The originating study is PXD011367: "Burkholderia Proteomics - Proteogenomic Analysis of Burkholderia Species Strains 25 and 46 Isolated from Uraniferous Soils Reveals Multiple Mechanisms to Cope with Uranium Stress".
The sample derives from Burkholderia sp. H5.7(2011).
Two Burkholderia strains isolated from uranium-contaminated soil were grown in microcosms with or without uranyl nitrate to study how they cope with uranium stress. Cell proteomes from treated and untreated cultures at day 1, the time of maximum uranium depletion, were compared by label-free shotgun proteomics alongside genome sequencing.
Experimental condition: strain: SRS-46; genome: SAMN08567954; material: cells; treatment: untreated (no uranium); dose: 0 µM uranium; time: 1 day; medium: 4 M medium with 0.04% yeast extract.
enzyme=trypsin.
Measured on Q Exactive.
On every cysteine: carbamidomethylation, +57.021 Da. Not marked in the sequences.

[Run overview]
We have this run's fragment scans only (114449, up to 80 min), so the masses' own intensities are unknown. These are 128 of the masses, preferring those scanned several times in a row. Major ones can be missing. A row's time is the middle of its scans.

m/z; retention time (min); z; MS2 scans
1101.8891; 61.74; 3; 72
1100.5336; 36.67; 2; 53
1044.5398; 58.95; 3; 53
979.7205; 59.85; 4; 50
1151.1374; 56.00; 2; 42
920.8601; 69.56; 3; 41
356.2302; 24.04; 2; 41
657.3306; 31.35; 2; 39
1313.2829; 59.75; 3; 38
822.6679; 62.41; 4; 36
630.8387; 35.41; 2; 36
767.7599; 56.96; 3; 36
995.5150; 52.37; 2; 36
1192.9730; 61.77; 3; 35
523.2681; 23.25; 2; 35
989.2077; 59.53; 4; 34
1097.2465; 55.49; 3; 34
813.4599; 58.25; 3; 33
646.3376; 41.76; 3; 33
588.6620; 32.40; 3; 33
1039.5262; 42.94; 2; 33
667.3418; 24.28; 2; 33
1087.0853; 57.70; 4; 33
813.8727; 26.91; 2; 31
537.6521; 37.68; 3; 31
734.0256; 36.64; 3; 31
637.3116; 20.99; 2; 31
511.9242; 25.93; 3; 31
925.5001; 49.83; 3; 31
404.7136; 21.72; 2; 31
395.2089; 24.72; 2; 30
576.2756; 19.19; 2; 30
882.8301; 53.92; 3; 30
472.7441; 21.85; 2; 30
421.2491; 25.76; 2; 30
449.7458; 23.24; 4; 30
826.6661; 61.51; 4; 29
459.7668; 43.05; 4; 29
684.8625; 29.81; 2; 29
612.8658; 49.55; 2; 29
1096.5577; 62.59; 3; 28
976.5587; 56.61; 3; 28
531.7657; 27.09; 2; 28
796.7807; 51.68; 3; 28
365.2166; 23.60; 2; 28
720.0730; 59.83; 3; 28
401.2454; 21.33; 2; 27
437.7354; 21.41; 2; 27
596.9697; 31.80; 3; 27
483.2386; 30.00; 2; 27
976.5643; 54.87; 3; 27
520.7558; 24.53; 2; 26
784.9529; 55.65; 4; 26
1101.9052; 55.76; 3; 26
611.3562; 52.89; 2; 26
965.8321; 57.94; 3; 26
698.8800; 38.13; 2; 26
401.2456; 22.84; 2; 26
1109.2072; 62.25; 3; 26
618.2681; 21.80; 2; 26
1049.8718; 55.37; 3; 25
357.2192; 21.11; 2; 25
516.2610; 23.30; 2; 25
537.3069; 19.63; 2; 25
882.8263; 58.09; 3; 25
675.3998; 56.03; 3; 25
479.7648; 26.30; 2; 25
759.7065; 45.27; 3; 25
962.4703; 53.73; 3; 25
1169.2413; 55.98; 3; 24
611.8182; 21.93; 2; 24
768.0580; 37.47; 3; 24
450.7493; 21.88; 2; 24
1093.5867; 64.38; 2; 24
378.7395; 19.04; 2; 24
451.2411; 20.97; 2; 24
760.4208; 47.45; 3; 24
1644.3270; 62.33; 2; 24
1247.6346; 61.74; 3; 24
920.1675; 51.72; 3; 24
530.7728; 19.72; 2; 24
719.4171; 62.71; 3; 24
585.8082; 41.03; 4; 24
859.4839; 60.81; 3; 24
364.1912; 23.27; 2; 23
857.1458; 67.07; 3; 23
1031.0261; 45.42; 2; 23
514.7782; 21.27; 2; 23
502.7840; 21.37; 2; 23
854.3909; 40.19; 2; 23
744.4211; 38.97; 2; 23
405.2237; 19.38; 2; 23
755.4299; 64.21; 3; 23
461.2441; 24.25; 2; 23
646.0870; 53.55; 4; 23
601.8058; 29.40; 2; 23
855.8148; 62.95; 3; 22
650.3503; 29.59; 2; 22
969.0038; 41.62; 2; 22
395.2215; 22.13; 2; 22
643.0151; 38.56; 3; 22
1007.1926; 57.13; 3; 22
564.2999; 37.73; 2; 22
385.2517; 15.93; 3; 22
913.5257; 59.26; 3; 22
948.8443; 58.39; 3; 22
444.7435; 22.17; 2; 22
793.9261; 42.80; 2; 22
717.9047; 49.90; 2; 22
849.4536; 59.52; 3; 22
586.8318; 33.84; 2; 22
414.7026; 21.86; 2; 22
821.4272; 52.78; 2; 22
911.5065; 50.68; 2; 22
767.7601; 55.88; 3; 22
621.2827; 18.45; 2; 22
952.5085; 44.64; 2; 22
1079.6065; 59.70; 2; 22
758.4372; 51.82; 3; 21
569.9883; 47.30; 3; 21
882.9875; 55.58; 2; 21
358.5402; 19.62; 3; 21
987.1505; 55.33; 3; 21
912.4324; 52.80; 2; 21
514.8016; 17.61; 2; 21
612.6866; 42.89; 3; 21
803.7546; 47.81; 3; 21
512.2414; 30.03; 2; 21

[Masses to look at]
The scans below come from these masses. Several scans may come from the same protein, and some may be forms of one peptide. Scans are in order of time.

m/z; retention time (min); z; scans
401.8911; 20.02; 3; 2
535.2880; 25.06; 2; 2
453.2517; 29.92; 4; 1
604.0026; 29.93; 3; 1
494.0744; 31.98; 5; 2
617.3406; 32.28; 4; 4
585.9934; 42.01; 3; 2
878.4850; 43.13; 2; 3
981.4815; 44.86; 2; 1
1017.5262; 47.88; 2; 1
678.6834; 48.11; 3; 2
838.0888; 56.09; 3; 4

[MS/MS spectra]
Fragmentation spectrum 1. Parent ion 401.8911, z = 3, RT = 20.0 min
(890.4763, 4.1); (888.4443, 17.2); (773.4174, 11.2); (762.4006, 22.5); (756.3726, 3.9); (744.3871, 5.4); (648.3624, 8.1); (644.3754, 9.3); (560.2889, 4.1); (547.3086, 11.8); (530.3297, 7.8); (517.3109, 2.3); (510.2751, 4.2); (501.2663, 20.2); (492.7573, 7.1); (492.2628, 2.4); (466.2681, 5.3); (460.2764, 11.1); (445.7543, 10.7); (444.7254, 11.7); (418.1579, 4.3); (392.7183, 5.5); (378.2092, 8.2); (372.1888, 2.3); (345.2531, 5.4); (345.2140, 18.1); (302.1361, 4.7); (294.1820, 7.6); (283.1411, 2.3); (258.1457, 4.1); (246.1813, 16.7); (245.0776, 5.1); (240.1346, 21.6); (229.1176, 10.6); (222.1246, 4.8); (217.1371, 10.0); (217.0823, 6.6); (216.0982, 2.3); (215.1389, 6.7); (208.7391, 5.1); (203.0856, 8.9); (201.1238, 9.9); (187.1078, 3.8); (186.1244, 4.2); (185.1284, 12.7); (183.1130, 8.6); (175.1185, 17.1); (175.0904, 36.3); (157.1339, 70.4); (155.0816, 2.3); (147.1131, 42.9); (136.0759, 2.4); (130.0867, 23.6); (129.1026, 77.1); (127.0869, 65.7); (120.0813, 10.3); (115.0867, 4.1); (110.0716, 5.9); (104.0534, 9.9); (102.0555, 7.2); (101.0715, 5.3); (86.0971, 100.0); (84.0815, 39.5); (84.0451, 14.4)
Assignment: ALEKNTSDVVK (prob. 99%)
Ion assignments: 147.1131 = y1 +K, 246.1813 = y2 +V, 345.2531 = y3 +V, 460.2764 = y4 +D, 547.3086 = y5 +S, 648.3624 = y6 +T, 762.4006 = y7 +N, 445.7543 = y8^2 +K, 510.2751 = y9^2 +E, 185.1284 = b2 +AL, 744.3871 = b7, 129.1026 = y1-H2O, 130.0867 = y1-NH3, 501.2663 = y9-H2O^2, 157.1339 = a2, 216.0982 = NT internal, 240.1346 = EK-H2O internal, 258.1457 = EK internal, 302.1361 = SDV internal, 372.1888 = EKN internal, 418.1579 = NTSD internal, 84.0451 = imm(E-H2O), 84.0815 = imm(K-NH3), 86.0971 = imm(L/I), 102.0555 = imm(E)

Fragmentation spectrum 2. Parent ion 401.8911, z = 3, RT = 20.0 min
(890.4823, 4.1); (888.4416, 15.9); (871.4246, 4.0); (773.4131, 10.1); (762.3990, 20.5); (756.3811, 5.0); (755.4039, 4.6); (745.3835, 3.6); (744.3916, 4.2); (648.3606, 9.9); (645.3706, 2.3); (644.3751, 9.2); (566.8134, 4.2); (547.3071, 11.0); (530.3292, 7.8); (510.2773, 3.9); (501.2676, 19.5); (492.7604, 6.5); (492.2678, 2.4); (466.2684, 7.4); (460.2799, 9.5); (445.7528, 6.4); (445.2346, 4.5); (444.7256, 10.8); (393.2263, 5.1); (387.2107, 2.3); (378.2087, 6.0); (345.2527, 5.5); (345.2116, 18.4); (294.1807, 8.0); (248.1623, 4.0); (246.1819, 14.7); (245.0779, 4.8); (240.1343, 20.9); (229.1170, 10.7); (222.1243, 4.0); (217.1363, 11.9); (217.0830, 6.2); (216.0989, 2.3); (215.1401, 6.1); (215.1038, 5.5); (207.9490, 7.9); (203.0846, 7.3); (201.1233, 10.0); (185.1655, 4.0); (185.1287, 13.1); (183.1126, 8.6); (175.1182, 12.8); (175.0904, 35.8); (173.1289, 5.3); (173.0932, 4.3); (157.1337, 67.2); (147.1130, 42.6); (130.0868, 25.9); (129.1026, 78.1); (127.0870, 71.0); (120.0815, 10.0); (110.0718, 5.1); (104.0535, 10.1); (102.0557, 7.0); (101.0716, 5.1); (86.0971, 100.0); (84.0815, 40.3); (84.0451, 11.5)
Same precursor as scan 1 and at about the same time. Recurring here: scan 1's y2, y3, y4, y5, y6, y7, y8^2 and y9^2.
Assignment: ALEKNTSDVVK (prob. 99%)
Ion assignments: 147.1130 = y1 +K, 246.1819 = y2 +V, 345.2527 = y3 +V, 173.1289 = y3^2, 460.2799 = y4 +D, 547.3071 = y5 +S, 648.3606 = y6 +T, 762.3990 = y7 +N, 890.4823 = y8 +K, 445.7528 = y8^2, 510.2773 = y9^2 +E, 566.8134 = y10^2 +L, 185.1287 = b2 +AL, 744.3916 = b7, 129.1026 = y1-H2O, 130.0868 = y1-NH3, 222.1243 = y4-NH3^2, 745.3835 = y7-NH3, 501.2676 = y9-H2O^2, 157.1337 = a2, 215.1038 = DV internal, 216.0989 = NT internal, 84.0451 = imm(E-H2O), 84.0815 = imm(K-NH3), 86.0971 = imm(L/I), 102.0557 = imm(E)

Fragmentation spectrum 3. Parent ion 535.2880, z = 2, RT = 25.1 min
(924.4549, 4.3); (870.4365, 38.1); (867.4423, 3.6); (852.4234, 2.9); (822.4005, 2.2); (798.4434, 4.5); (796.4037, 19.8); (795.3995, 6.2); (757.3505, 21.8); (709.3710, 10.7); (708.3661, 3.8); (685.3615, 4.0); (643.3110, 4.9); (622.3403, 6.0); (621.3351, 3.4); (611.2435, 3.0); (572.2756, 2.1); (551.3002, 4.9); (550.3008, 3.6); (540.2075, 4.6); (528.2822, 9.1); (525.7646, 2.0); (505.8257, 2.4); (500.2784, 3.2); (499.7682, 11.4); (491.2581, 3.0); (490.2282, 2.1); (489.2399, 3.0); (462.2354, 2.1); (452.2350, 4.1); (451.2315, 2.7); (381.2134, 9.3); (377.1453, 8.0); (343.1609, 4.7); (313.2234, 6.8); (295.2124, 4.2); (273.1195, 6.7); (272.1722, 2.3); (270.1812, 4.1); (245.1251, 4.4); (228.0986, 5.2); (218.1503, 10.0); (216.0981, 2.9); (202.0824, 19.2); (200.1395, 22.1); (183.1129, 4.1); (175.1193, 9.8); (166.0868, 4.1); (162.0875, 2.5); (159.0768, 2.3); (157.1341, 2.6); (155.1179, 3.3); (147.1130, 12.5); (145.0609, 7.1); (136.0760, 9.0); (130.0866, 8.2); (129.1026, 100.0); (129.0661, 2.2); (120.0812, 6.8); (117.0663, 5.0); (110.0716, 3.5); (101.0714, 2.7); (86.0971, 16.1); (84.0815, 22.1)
Assignment: AKINDFYAK (prob. 99%)
Ion assignments: 147.1130 = y1 +K, 218.1503 = y2 +A, 381.2134 = y3 +Y, 528.2822 = y4 +F, 643.3110 = y5 +D, 757.3505 = y6 +N, 870.4365 = y7 +I, 499.7682 = y8^2 +K, 200.1395 = b2 +AK, 313.2234 = b3 +I, 852.4234 = b7, 462.2354 = b8^2 +A, 129.1026 = y1-H2O, 130.0866 = y1-NH3, 491.2581 = y8-NH3^2, 183.1129 = b2-NH3, 295.2124 = b3-H2O, 343.1609 = IND internal, 377.1453 = NDF internal, 490.2282 = INDF internal, 540.2075 = NDFY internal, 84.0815 = imm(K-NH3), 86.0971 = imm(L/I), 120.0812 = imm(F), 136.0760 = imm(Y)
Another precursor seems to contribute: SGGASSAVFER, charge 2, m/z 534.26; its peaks: 145.0609 = b2, 175.1193 = y1, 202.0824 = b3, 273.1195 = b4, 451.2315 = y3, 550.3008 = y4, 621.3351 = y5, 708.3661 = y6, 795.3995 = y7

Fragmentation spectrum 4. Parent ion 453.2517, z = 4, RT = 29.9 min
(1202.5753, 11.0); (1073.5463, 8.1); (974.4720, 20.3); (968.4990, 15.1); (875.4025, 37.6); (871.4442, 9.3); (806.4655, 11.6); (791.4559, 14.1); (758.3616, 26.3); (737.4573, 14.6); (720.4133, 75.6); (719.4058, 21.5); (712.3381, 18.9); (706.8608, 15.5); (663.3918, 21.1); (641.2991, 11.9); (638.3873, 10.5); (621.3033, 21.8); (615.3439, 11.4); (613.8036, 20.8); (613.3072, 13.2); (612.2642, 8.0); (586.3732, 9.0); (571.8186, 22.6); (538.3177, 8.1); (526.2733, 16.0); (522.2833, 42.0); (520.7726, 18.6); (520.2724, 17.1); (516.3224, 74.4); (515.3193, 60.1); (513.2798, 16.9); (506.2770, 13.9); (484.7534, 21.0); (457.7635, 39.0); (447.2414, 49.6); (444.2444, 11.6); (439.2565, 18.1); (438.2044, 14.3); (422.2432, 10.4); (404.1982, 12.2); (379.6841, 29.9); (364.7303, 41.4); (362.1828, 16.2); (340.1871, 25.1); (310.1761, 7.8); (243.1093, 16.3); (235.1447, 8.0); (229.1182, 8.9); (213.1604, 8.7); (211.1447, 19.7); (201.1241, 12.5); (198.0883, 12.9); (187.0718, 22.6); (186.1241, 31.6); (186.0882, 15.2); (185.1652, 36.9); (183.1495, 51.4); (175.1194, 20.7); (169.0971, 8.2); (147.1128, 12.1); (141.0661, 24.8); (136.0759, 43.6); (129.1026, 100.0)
Assignment: VLGKPIEVVYADHQNK (prob. 99%)
Ion assignments: 147.1128 = y1 +K, 526.2733 = y4 +HQN, 641.2991 = y5 +D, 712.3381 = y6 +A, 875.4025 = y7 +Y, 438.2044 = y7^2, 974.4720 = y8 +V, 1073.5463 = y9 +V, 1202.5753 = y10 +E, 706.8608 = y12^2 +PI, 213.1604 = b2 +VL, 737.4573 = b7, 129.1026 = y1-H2O, 185.1652 = a2, 136.0759 = imm(Y)

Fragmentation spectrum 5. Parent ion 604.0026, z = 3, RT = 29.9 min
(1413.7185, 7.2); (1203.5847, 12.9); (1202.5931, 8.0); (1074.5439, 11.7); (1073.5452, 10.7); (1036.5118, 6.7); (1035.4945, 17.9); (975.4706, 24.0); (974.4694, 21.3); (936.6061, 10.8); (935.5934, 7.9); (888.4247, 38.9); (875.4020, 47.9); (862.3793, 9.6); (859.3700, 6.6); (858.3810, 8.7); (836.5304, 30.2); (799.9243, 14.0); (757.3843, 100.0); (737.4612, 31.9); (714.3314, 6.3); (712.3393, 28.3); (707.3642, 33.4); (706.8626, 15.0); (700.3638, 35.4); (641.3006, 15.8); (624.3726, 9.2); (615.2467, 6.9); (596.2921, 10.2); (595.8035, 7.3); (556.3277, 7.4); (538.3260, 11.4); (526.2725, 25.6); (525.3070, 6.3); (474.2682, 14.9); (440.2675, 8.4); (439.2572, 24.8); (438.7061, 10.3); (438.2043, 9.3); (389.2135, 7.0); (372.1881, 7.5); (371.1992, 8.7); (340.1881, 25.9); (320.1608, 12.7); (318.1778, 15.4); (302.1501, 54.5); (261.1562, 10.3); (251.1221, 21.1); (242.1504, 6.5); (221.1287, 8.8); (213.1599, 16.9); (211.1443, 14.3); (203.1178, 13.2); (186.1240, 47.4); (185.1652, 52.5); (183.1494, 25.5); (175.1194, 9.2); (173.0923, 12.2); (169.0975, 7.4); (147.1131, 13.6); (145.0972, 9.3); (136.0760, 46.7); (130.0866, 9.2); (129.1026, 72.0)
The same neutral mass as scan 4, at another charge and at about the same time. The peaks in common include that scan's y4, y5, y6, y7, y7^2, y8, y9 and y12^2.
Assignment: VLGKPIEVVYADHQNK (prob. 99%)
Ion assignments: 147.1131 = y1 +K, 261.1562 = y2 +N, 389.2135 = y3 +Q, 526.2725 = y4 +H, 641.3006 = y5 +D, 712.3393 = y6 +A, 875.4020 = y7 +Y, 438.2043 = y7^2, 974.4694 = y8 +V, 1073.5452 = y9 +V, 706.8626 = y12^2 +PIE, 213.1599 = b2 +VL, 737.4612 = b7, 836.5304 = b8 +V, 935.5934 = b9 +V, 129.1026 = y1-H2O, 130.0866 = y1-NH3, 372.1881 = y3-NH3, 858.3810 = y7-NH3, 185.1652 = a2, 340.1881 = PIE internal, 439.2572 = PIEV internal, 538.3260 = PIEVV internal, 136.0760 = imm(Y), 438.7061 = y7^2 13C, 975.4706 = y8 13C, 1074.5439 = y9 13C

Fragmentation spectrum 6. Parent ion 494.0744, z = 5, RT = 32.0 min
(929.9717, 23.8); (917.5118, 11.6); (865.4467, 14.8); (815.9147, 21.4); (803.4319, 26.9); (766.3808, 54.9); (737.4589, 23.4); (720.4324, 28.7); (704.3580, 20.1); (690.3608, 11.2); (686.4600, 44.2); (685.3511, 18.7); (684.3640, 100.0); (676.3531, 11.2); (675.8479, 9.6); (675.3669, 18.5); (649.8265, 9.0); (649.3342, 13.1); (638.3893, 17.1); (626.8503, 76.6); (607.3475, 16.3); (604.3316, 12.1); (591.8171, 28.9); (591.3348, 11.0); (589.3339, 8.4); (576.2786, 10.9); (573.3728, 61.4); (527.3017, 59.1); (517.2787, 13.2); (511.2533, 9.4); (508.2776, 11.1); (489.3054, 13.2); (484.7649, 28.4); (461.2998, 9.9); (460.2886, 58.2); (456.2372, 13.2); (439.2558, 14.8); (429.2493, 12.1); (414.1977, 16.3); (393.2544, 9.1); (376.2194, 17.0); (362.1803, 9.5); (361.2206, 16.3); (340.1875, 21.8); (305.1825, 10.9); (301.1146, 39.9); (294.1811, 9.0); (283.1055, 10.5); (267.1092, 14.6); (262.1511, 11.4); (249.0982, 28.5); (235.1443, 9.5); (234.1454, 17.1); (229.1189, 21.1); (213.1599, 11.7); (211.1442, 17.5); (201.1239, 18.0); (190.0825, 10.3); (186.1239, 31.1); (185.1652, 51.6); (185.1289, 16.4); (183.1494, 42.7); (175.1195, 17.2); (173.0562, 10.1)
Compared with scan 5, the neutral mass is about 656.35 Da heavier. The peaks in common include scan 5's b2 and b7. Shifted by that mass, divided by the ion's charge: that scan's y2 to 917.5118 (y9 here), y7^2 to 766.3808 (y14^2 here).
Assignment: VLGKPIEVVYADHQNKADIAASK (prob. 99%)
Ion assignments: 234.1454 = y2 +SK, 305.1825 = y3 +A, 376.2194 = y4 +A, 489.3054 = y5 +I, 604.3316 = y6 +D, 675.3669 = y7 +A, 917.5118 = y9 +NK, 591.8171 = y11^2 +HQ, 649.3342 = y12^2 +D, 766.3808 = y14^2 +YA, 511.2533 = y14^3, 815.9147 = y15^2 +V, 865.4467 = y16^2 +V, 929.9717 = y17^2 +E, 690.3608 = y19^3 +PI, 213.1599 = b2 +VL, 737.4589 = b7, 675.8479 = y13-H2O^2, 720.4324 = b7-NH3, 185.1652 = a2, 340.1875 = PIE internal, 439.2558 = PIEV internal, 676.3531 = y13-H2O^2 13C

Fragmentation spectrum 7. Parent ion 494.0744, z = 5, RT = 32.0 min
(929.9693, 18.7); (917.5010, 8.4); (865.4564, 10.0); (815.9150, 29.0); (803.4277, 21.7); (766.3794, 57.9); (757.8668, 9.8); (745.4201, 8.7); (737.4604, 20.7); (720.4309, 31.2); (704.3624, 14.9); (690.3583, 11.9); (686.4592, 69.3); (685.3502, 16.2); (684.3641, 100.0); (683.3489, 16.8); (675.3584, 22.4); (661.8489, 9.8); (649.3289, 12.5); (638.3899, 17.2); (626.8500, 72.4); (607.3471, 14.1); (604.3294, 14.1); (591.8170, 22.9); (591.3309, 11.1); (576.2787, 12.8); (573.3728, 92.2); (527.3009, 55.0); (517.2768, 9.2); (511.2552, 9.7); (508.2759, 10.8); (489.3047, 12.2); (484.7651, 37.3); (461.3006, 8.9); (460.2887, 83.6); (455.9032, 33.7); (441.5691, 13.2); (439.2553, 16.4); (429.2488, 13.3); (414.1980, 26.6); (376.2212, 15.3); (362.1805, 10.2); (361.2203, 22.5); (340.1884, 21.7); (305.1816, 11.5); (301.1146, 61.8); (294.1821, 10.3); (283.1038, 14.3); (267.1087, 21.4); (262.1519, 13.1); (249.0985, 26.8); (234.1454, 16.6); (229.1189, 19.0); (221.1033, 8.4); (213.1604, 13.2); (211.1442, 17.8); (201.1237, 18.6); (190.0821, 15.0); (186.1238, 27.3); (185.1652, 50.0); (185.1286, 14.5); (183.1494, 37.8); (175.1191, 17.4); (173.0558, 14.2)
The same precursor as scan 6 and at about the same time. The peaks in common include scan 6's y11^2, y12^2, y14^2, y14^3, y15^2, y16^2, y17^2 and y19^3.
Assignment: VLGKPIEVVYADHQNKADIAASK (prob. 99%)
Ion assignments: 234.1454 = y2 +SK, 305.1816 = y3 +A, 376.2212 = y4 +A, 489.3047 = y5 +I, 604.3294 = y6 +D, 675.3584 = y7 +A, 917.5010 = y9 +NK, 591.8170 = y11^2 +HQ, 649.3289 = y12^2 +D, 766.3794 = y14^2 +YA, 511.2552 = y14^3, 815.9150 = y15^2 +V, 865.4564 = y16^2 +V, 929.9693 = y17^2 +E, 690.3583 = y19^3 +PI, 213.1604 = b2 +VL, 737.4604 = b7, 517.2768 = b14^3, 757.8668 = y14-NH3^2, 720.4309 = b7-NH3, 185.1652 = a2, 340.1884 = PIE internal, 439.2553 = PIEV internal

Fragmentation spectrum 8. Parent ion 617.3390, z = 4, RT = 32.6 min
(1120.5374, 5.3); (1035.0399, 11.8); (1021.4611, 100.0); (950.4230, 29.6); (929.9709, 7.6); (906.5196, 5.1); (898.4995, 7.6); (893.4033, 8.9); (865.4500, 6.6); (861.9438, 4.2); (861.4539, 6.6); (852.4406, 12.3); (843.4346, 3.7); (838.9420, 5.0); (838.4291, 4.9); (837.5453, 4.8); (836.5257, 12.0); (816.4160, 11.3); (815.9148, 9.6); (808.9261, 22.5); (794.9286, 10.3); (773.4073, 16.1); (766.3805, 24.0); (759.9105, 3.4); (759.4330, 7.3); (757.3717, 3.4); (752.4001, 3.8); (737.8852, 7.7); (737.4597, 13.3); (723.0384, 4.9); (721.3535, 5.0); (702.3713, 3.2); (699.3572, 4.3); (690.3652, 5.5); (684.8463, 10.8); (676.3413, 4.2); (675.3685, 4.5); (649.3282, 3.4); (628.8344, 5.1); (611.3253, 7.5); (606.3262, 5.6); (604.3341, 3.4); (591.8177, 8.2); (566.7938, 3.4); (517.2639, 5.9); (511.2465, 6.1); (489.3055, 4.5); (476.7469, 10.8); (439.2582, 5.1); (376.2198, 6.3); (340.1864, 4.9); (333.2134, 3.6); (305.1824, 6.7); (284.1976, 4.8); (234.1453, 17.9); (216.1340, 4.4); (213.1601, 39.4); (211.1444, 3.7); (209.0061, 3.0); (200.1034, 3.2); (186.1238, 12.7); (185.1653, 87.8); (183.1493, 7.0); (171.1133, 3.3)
Same neutral mass as scan 6, at another charge. Shared peaks include scan 6's y7, y11^2, y12^2, y14^2, y15^2, y16^2, y17^2 and y19^3.
Assignment: VLGKPIEVVYADHQNKADIAASK (prob. 99%)
Ion assignments: 234.1453 = y2 +SK, 305.1824 = y3 +A, 376.2198 = y4 +A, 489.3055 = y5 +I, 604.3341 = y6 +D, 675.3685 = y7 +A, 591.8177 = y11^2, 649.3282 = y12^2 +D, 684.8463 = y13^2 +A, 766.3805 = y14^2 +Y, 815.9148 = y15^2 +V, 865.4500 = y16^2 +V, 929.9709 = y17^2 +E, 1035.0399 = y19^2 +PI, 690.3652 = y19^3, 213.1601 = b2 +VL, 737.4597 = b7, 836.5257 = b8 +V, 216.1340 = y2-H2O, 676.3413 = y13-NH3^2, 757.3717 = y14-H2O^2, 185.1653 = a2, 171.1133 = LG internal, 183.1493 = PI-CO internal, 186.1238 = GK internal, 211.1444 = PI internal, 340.1864 = PIE internal, 439.2582 = PIEV internal, 816.4160 = y15^2 13C

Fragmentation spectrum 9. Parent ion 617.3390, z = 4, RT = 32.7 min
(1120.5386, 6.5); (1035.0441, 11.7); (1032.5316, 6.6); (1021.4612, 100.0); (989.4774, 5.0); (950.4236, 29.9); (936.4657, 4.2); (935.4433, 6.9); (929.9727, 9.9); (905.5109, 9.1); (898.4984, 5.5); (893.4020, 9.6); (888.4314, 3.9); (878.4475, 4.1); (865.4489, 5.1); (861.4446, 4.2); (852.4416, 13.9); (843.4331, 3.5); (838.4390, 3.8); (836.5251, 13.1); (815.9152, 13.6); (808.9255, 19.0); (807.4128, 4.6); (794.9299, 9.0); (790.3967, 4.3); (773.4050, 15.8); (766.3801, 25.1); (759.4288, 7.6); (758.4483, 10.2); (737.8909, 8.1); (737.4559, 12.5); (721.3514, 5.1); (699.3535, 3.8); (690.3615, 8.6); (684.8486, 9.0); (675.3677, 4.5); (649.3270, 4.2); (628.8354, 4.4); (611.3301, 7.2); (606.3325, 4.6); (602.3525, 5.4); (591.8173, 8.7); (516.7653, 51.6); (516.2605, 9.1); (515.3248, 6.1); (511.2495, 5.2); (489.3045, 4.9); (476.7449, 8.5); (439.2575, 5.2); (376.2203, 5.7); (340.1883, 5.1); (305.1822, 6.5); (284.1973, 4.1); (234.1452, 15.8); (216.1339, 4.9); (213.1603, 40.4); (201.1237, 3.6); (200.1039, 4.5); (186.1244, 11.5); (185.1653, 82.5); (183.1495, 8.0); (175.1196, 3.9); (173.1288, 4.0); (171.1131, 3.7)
Same precursor as scan 8 and at about the same time. Shared peaks include scan 8's y12^2, y13^2, y14^2, y15^2, y16^2, y17^2, y19^2 and y19^3.
Assignment: VLGKPIEVVYADHQNKADIAASK (prob. 99%)
Ion assignments: 234.1452 = y2 +SK, 305.1822 = y3 +A, 376.2203 = y4 +A, 489.3045 = y5 +I, 675.3677 = y7 +AD, 591.8173 = y11^2, 649.3270 = y12^2 +D, 684.8486 = y13^2 +A, 766.3801 = y14^2 +Y, 815.9152 = y15^2 +V, 865.4489 = y16^2 +V, 929.9727 = y17^2 +E, 1035.0441 = y19^2 +PI, 690.3615 = y19^3, 213.1603 = b2 +VL, 737.4559 = b7, 836.5251 = b8 +V, 216.1339 = y2-H2O, 185.1653 = a2, 340.1883 = PIE internal, 439.2575 = PIEV internal

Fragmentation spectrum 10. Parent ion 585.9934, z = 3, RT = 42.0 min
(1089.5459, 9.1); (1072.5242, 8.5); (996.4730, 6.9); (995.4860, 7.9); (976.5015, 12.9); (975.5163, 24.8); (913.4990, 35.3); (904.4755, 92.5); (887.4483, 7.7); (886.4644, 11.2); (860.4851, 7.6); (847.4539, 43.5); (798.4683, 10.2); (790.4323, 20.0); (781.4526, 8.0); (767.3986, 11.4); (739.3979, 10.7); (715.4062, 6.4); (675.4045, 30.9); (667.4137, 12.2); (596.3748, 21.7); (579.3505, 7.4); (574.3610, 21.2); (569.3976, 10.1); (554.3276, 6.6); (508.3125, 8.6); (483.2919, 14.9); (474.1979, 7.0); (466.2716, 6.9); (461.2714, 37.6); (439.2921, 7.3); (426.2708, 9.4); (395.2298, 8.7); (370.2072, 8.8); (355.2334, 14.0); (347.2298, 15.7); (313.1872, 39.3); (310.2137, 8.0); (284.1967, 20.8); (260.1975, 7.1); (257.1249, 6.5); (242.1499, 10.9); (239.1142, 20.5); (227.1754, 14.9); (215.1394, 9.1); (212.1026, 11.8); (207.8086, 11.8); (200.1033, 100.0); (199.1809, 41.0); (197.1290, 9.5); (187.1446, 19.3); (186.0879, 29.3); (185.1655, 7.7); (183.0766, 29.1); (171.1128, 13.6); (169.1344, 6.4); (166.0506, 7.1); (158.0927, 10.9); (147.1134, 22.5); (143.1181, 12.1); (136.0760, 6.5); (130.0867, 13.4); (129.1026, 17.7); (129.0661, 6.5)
Assignment: AQILGLANAGGDTINSIK (prob. 99%)
Ion assignments: 147.1134 = y1 +K, 260.1975 = y2 +I, 347.2298 = y3 +S, 461.2714 = y4 +N, 574.3610 = y5 +I, 675.4045 = y6 +T, 790.4323 = y7 +D, 847.4539 = y8 +G, 904.4755 = y9 +G, 975.5163 = y10 +A, 1089.5459 = y11 +N, 200.1033 = b2 +AQ, 313.1872 = b3 +I, 426.2708 = b4 +L, 483.2919 = b5 +G, 596.3748 = b6 +L, 667.4137 = b7 +A, 781.4526 = b8 +N, 129.1026 = y1-H2O, 130.0867 = y1-NH3, 886.4644 = y9-H2O, 887.4483 = y9-NH3, 1072.5242 = y11-NH3, 183.0766 = b2-NH3, 466.2716 = b5-NH3, 579.3505 = b6-NH3, 129.0661 = AG internal, 143.1181 = LG-CO internal, 158.0927 = AN-CO internal, 171.1128 = LG internal, 186.0879 = AN internal, 187.1446 = TI-CO internal, 197.1290 = TI-H2O internal, 199.1809 = IL-CO internal, 215.1394 = TI internal, 227.1754 = IL internal, 242.1499 = QI internal, 257.1249 = ANA internal, 284.1967 = ILG internal, 355.2334 = QIL internal, 370.2072 = LANA internal

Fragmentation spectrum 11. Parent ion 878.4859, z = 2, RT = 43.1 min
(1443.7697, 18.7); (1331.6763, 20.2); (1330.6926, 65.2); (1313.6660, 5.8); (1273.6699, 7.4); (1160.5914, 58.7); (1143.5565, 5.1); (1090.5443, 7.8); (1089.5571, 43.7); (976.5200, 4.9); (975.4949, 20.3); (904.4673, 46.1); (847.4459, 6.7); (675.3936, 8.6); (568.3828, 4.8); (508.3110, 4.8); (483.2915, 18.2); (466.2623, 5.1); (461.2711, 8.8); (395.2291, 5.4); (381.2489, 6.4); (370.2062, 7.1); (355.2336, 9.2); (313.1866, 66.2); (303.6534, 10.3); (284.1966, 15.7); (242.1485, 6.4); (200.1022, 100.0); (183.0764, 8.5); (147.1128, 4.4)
Same neutral mass as scan 10, at another charge. The peaks in common include scan 10's b5, y1, y4, y6, y8, y9, y10 and y11.
Assignment: AQILGLANAGGDTINSIK (prob. 99%)
Ion assignments: 147.1128 = y1 +K, 461.2711 = y4 +NSI, 675.3936 = y6 +TI, 847.4459 = y8 +GD, 904.4673 = y9 +G, 975.4949 = y10 +A, 1089.5571 = y11 +N, 1160.5914 = y12 +A, 1273.6699 = y13 +L, 1330.6926 = y14 +G, 1443.7697 = y15 +L, 200.1022 = b2 +AQ, 313.1866 = b3 +I, 483.2915 = b5 +LG, 1143.5565 = y12-NH3, 1313.6660 = y14-NH3, 183.0764 = b2-NH3, 466.2623 = b5-NH3, 242.1485 = QI internal, 284.1966 = ILG internal, 355.2336 = QIL internal, 370.2062 = LANA internal

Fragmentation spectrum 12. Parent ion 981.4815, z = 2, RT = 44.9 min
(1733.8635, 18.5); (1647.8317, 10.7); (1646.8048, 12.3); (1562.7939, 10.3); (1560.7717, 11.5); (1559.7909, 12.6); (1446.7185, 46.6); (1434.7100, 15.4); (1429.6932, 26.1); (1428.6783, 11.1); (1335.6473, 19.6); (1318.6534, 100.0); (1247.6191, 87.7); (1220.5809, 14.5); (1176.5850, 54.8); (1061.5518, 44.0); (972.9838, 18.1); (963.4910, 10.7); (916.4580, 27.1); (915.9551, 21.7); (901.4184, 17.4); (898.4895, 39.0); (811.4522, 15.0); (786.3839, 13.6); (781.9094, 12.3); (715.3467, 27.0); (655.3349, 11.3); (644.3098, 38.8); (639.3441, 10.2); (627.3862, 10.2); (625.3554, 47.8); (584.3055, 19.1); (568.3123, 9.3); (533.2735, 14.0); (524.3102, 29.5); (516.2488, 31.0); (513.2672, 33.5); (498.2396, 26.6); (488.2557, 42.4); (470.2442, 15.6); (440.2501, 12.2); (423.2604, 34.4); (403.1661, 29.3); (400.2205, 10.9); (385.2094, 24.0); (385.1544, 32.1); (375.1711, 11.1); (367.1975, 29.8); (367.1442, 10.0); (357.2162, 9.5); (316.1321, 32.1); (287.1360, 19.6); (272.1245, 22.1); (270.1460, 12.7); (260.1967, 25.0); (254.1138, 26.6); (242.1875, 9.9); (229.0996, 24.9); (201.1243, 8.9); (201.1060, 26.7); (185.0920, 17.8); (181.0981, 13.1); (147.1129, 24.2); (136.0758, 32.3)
Assignment: MPSSLQAADYSSVTTYLK (prob. 99%)
Ion assignments: 147.1129 = y1 +K, 260.1967 = y2 +L, 423.2604 = y3 +Y, 524.3102 = y4 +T, 625.3554 = y5 +T, 811.4522 = y7 +SV, 898.4895 = y8 +S, 1061.5518 = y9 +Y, 1176.5850 = y10 +D, 1247.6191 = y11 +A, 1318.6534 = y12 +A, 1446.7185 = y13 +Q, 1559.7909 = y14 +L, 1646.8048 = y15 +S, 1733.8635 = y16 +S, 915.9551 = y17^2 +P, 229.0996 = b2 +MP, 316.1321 = b3 +S, 403.1661 = b4 +S, 516.2488 = b5 +L, 644.3098 = b6 +Q, 715.3467 = b7 +A, 786.3839 = b8 +A, 901.4184 = b9 +D, 242.1875 = y2-H2O, 1429.6932 = y13-NH3, 385.1544 = b4-H2O, 498.2396 = b5-H2O, 201.1060 = a2, 375.1711 = a4, 488.2557 = a5, 185.0920 = PS internal, 201.1243 = SL internal, 254.1138 = PSS-H2O internal, 272.1245 = PSS internal, 385.2094 = PSSL internal, 400.2205 = SLQA internal, 513.2672 = PSSLQ internal, 584.3055 = PSSLQA internal, 136.0758 = imm(Y), 916.4580 = y17^2 13C

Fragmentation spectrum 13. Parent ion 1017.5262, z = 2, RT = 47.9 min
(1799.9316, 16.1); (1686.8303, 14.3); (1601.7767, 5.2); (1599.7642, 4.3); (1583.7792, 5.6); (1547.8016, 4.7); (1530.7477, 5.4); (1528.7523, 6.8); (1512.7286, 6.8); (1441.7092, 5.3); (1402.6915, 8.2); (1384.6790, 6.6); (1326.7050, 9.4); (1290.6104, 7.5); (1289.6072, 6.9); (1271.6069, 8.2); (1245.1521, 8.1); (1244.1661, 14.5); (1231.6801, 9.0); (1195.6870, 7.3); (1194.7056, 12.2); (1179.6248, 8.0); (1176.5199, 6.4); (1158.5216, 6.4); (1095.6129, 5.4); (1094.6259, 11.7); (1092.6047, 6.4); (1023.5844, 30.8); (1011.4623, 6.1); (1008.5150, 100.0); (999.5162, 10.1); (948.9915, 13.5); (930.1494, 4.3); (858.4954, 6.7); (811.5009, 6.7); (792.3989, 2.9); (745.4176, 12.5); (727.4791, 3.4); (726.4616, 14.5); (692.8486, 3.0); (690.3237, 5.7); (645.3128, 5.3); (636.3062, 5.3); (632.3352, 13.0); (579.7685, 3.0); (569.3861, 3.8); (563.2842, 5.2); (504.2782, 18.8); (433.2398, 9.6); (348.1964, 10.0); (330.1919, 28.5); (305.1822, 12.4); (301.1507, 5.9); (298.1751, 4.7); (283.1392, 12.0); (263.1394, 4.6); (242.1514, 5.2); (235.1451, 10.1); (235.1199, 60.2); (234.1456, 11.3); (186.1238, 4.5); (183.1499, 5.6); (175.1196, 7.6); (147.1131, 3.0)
Assignment: HPLSASDFSSFLLQAQASK (prob. 99%)
Ion assignments: 147.1131 = y1 +K, 234.1456 = y2 +S, 305.1822 = y3 +A, 433.2398 = y4 +Q, 504.2782 = y5 +A, 632.3352 = y6 +Q, 745.4176 = y7 +L, 858.4954 = y8 +L, 1092.6047 = y10 +SF, 1179.6248 = y11 +S, 1326.7050 = y12 +F, 1441.7092 = y13 +D, 1528.7523 = y14 +S, 1686.8303 = y16 +SA, 1799.9316 = y17 +L, 948.9915 = y18^2 +P, 235.1199 = b2 +HP, 348.1964 = b3 +L, 1176.5199 = b11, 1289.6072 = b12 +L, 645.3128 = b12^2, 1402.6915 = b13 +L, 1530.7477 = b14 +Q, 1601.7767 = b15 +A, 330.1919 = b3-H2O, 690.3237 = b7-H2O, 1011.4623 = b10-H2O, 1158.5216 = b11-H2O, 579.7685 = b11-H2O^2, 1271.6069 = b12-H2O, 636.3062 = b12-H2O^2, 1384.6790 = b13-H2O, 692.8486 = b13-H2O^2, 1512.7286 = b14-H2O, 1583.7792 = b15-H2O, 792.3989 = b15-H2O^2, 1008.5150 = p-H2O^2, 242.1514 = LQ internal, 298.1751 = PLS internal
Another precursor seems to contribute: YVDGKPDSIDTVVLSTQHAPDIELPALR, charge 3, m/z 1017.21; its peaks: 175.1196 = y1, 263.1394 = b2, 563.2842 = b5, 811.5009 = y7, 1023.5844 = y9, 1094.6259 = y10, 1231.6801 = y11, 1290.6104 = b12

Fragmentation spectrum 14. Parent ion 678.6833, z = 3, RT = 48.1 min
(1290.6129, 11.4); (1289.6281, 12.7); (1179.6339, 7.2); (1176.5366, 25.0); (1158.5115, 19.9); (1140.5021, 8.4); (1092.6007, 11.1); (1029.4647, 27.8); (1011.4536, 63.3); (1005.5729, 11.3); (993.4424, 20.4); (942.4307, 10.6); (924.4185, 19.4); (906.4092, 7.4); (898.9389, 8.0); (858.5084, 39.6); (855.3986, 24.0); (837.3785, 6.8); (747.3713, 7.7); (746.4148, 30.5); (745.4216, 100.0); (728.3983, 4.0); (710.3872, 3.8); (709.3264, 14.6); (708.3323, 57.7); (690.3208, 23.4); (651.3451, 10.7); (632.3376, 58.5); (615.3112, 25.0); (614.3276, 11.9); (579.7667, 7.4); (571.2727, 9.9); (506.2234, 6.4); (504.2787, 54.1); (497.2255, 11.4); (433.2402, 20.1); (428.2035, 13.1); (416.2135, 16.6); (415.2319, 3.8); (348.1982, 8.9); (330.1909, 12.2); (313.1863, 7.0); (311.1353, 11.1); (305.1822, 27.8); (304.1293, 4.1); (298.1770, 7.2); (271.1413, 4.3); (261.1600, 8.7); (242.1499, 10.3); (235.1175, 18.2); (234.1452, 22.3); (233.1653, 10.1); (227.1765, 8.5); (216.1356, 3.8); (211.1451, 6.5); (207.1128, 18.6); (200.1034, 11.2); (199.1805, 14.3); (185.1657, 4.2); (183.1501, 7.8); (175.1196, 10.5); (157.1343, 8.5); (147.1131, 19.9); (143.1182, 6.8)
The same neutral mass as scan 13, in a different charge state and at about the same time. The peaks in common include scan 13's y3, y4, y5, y6, y7, y8, y10 and y11.
Assignment: HPLSASDFSSFLLQAQASK (prob. 99%)
Ion assignments: 147.1131 = y1 +K, 234.1452 = y2 +S, 305.1822 = y3 +A, 433.2402 = y4 +Q, 504.2787 = y5 +A, 632.3376 = y6 +Q, 745.4216 = y7 +L, 858.5084 = y8 +L, 1005.5729 = y9 +F, 1092.6007 = y10 +S, 1179.6339 = y11 +S, 235.1175 = b2 +HP, 708.3323 = b7, 855.3986 = b8 +F, 428.2035 = b8^2, 942.4307 = b9 +S, 1029.4647 = b10 +S, 1176.5366 = b11 +F, 1289.6281 = b12 +L, 216.1356 = y2-H2O, 415.2319 = y4-H2O, 416.2135 = y4-NH3, 614.3276 = y6-H2O, 615.3112 = y6-NH3, 728.3983 = y7-NH3, 330.1909 = b3-H2O, 690.3208 = b7-H2O, 924.4185 = b9-H2O, 1011.4536 = b10-H2O, 1158.5115 = b11-H2O, 579.7667 = b11-H2O^2, 183.1501 = PL-CO internal, 199.1805 = LL-CO internal, 200.1034 = QA internal, 211.1451 = PL internal, 227.1765 = LL internal, 233.1653 = FL-CO internal, 242.1499 = LQ internal, 261.1600 = FL internal, 271.1413 = AQA internal, 298.1770 = PLS internal, 313.1863 = LQA internal, 571.2727 = PLSASD internal

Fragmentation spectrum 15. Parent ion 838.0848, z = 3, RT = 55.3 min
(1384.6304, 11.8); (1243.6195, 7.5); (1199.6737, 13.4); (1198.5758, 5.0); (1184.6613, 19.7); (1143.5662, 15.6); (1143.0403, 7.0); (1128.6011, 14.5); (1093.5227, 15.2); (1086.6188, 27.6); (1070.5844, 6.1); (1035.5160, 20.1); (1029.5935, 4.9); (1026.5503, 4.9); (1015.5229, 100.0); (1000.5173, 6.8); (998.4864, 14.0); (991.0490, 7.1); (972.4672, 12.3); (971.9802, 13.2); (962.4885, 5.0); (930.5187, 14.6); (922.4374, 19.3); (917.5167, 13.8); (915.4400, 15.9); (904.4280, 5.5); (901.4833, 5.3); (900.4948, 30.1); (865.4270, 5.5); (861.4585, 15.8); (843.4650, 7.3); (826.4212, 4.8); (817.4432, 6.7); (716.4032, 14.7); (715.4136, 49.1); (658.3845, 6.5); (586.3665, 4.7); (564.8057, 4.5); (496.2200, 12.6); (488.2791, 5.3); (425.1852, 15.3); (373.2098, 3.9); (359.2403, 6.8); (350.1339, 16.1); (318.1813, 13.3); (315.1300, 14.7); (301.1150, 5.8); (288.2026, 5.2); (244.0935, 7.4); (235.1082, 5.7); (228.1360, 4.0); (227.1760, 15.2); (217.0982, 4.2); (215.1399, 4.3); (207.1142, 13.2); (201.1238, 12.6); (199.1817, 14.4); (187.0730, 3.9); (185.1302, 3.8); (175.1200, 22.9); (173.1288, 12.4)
Assignment: IGFITDMSGLYADIDGQGGLEAIR (prob. 99%)
Ion assignments: 175.1200 = y1 +R, 288.2026 = y2 +I, 359.2403 = y3 +A, 488.2791 = y4 +E, 658.3845 = y6 +GL, 715.4136 = y7 +G, 843.4650 = y8 +Q, 900.4948 = y9 +G, 1015.5229 = y10 +D, 1128.6011 = y11 +I, 564.8057 = y11^2, 1243.6195 = y12 +D, 318.1813 = b3 +IGF, 865.4270 = b8, 922.4374 = b9 +G, 1035.5160 = b10 +L, 1198.5758 = b11 +Y, 1384.6304 = b13 +AD, 998.4864 = y10-NH3, 904.4280 = b9-H2O, 185.1302 = AI internal, 187.0730 = AD internal, 207.1142 = YA-CO internal, 215.1399 = IT internal, 228.1360 = GGL internal, 235.1082 = YA internal, 301.1150 = DGQ internal, 350.1339 = YAD internal

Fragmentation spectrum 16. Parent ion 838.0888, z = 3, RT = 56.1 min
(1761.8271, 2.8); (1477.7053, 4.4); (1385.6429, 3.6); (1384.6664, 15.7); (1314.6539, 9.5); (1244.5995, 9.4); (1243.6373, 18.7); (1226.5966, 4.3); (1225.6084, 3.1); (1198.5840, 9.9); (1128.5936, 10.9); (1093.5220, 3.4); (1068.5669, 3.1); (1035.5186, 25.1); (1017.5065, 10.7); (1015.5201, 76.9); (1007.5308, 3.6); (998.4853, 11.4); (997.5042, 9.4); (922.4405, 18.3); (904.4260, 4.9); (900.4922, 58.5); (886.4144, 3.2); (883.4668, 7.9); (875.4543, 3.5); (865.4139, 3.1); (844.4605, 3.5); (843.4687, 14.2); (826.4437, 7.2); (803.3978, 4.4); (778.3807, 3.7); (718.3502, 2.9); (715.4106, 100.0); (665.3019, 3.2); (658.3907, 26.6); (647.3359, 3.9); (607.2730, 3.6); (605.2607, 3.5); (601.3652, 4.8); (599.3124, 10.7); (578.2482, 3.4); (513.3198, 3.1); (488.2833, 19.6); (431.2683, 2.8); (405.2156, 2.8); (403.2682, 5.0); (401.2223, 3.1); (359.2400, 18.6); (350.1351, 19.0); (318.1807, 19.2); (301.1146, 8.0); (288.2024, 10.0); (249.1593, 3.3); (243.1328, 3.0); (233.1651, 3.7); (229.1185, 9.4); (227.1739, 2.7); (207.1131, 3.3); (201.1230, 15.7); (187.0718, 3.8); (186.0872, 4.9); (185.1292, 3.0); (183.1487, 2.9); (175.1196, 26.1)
The same precursor as scan 15. Shared peaks include that scan's y4, y6, y7, y8, y9, y10, y11 and y12.
Assignment: IGFITDMSGLYADIDGQGGLEAIR (prob. 99%)
Ion assignments: 175.1196 = y1 +R, 288.2024 = y2 +I, 359.2400 = y3 +A, 488.2833 = y4 +E, 601.3652 = y5 +L, 658.3907 = y6 +G, 715.4106 = y7 +G, 843.4687 = y8 +Q, 900.4922 = y9 +G, 1015.5201 = y10 +D, 1128.5936 = y11 +I, 1243.6373 = y12 +D, 1314.6539 = y13 +A, 1477.7053 = y14 +Y, 318.1807 = b3 +IGF, 431.2683 = b4 +I, 647.3359 = b6 +TD, 778.3807 = b7 +M, 865.4139 = b8 +S, 922.4405 = b9 +G, 1035.5186 = b10 +L, 1198.5840 = b11 +Y, 1384.6664 = b13 +AD, 826.4437 = y8-NH3, 883.4668 = y9-NH3, 997.5042 = y10-H2O, 998.4853 = y10-NH3, 1225.6084 = y12-H2O, 1226.5966 = y12-NH3, 904.4260 = b9-H2O, 1017.5065 = b10-H2O, 403.2682 = a4, 1007.5308 = a10, 185.1292 = AI internal, 186.0872 = GQ internal, 187.0718 = AD internal, 201.1230 = DI-CO internal, 229.1185 = DI internal, 243.1328 = LE internal, 301.1146 = DGQ internal, 350.1351 = YAD internal, 405.2156 = GLYA internal

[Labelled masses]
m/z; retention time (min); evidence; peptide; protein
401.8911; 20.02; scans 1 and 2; ALEKNTSDVVK; ABC transporter permease (A0A117XX71)
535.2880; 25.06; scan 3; AKINDFYAK; ABC transporter permease (A0A117XX71)
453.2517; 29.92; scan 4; VLGKPIEVVYADHQNK; ABC transporter permease (A0A117XX71)
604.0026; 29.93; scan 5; VLGKPIEVVYADHQNK; ABC transporter permease (A0A117XX71)
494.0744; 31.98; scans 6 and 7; VLGKPIEVVYADHQNKADIAASK; ABC transporter permease (A0A117XX71)
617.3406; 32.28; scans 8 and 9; VLGKPIEVVYADHQNKADIAASK; ABC transporter permease (A0A117XX71)
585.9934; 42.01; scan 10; AQILGLANAGGDTINSIK; a variant or close relative of ABC transporter permease (A0A117XX71)
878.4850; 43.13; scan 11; AQILGLANAGGDTINSIK; a variant or close relative of ABC transporter permease (A0A117XX71)
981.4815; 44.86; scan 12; MPSSLQAADYSSVTTYLK; ABC transporter permease (A0A117XX71)
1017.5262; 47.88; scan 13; HPLSASDFSSFLLQAQASK; ABC transporter permease (A0A117XX71)
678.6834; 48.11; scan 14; HPLSASDFSSFLLQAQASK; ABC transporter permease (A0A117XX71)
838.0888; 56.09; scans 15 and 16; IGFITDMSGLYADIDGQGGLEAIR; ABC transporter permease (A0A117XX71)

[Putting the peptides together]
- Scans 1, 2, 3, 4, 5, 6, 7, 8, 9, 10, 11, 12, 13, 14, 15 and 16: 8 peptides of ABC transporter permease (WI38_07685, A0A117XX71, Burkholderia ubonensis) or of its close relatives.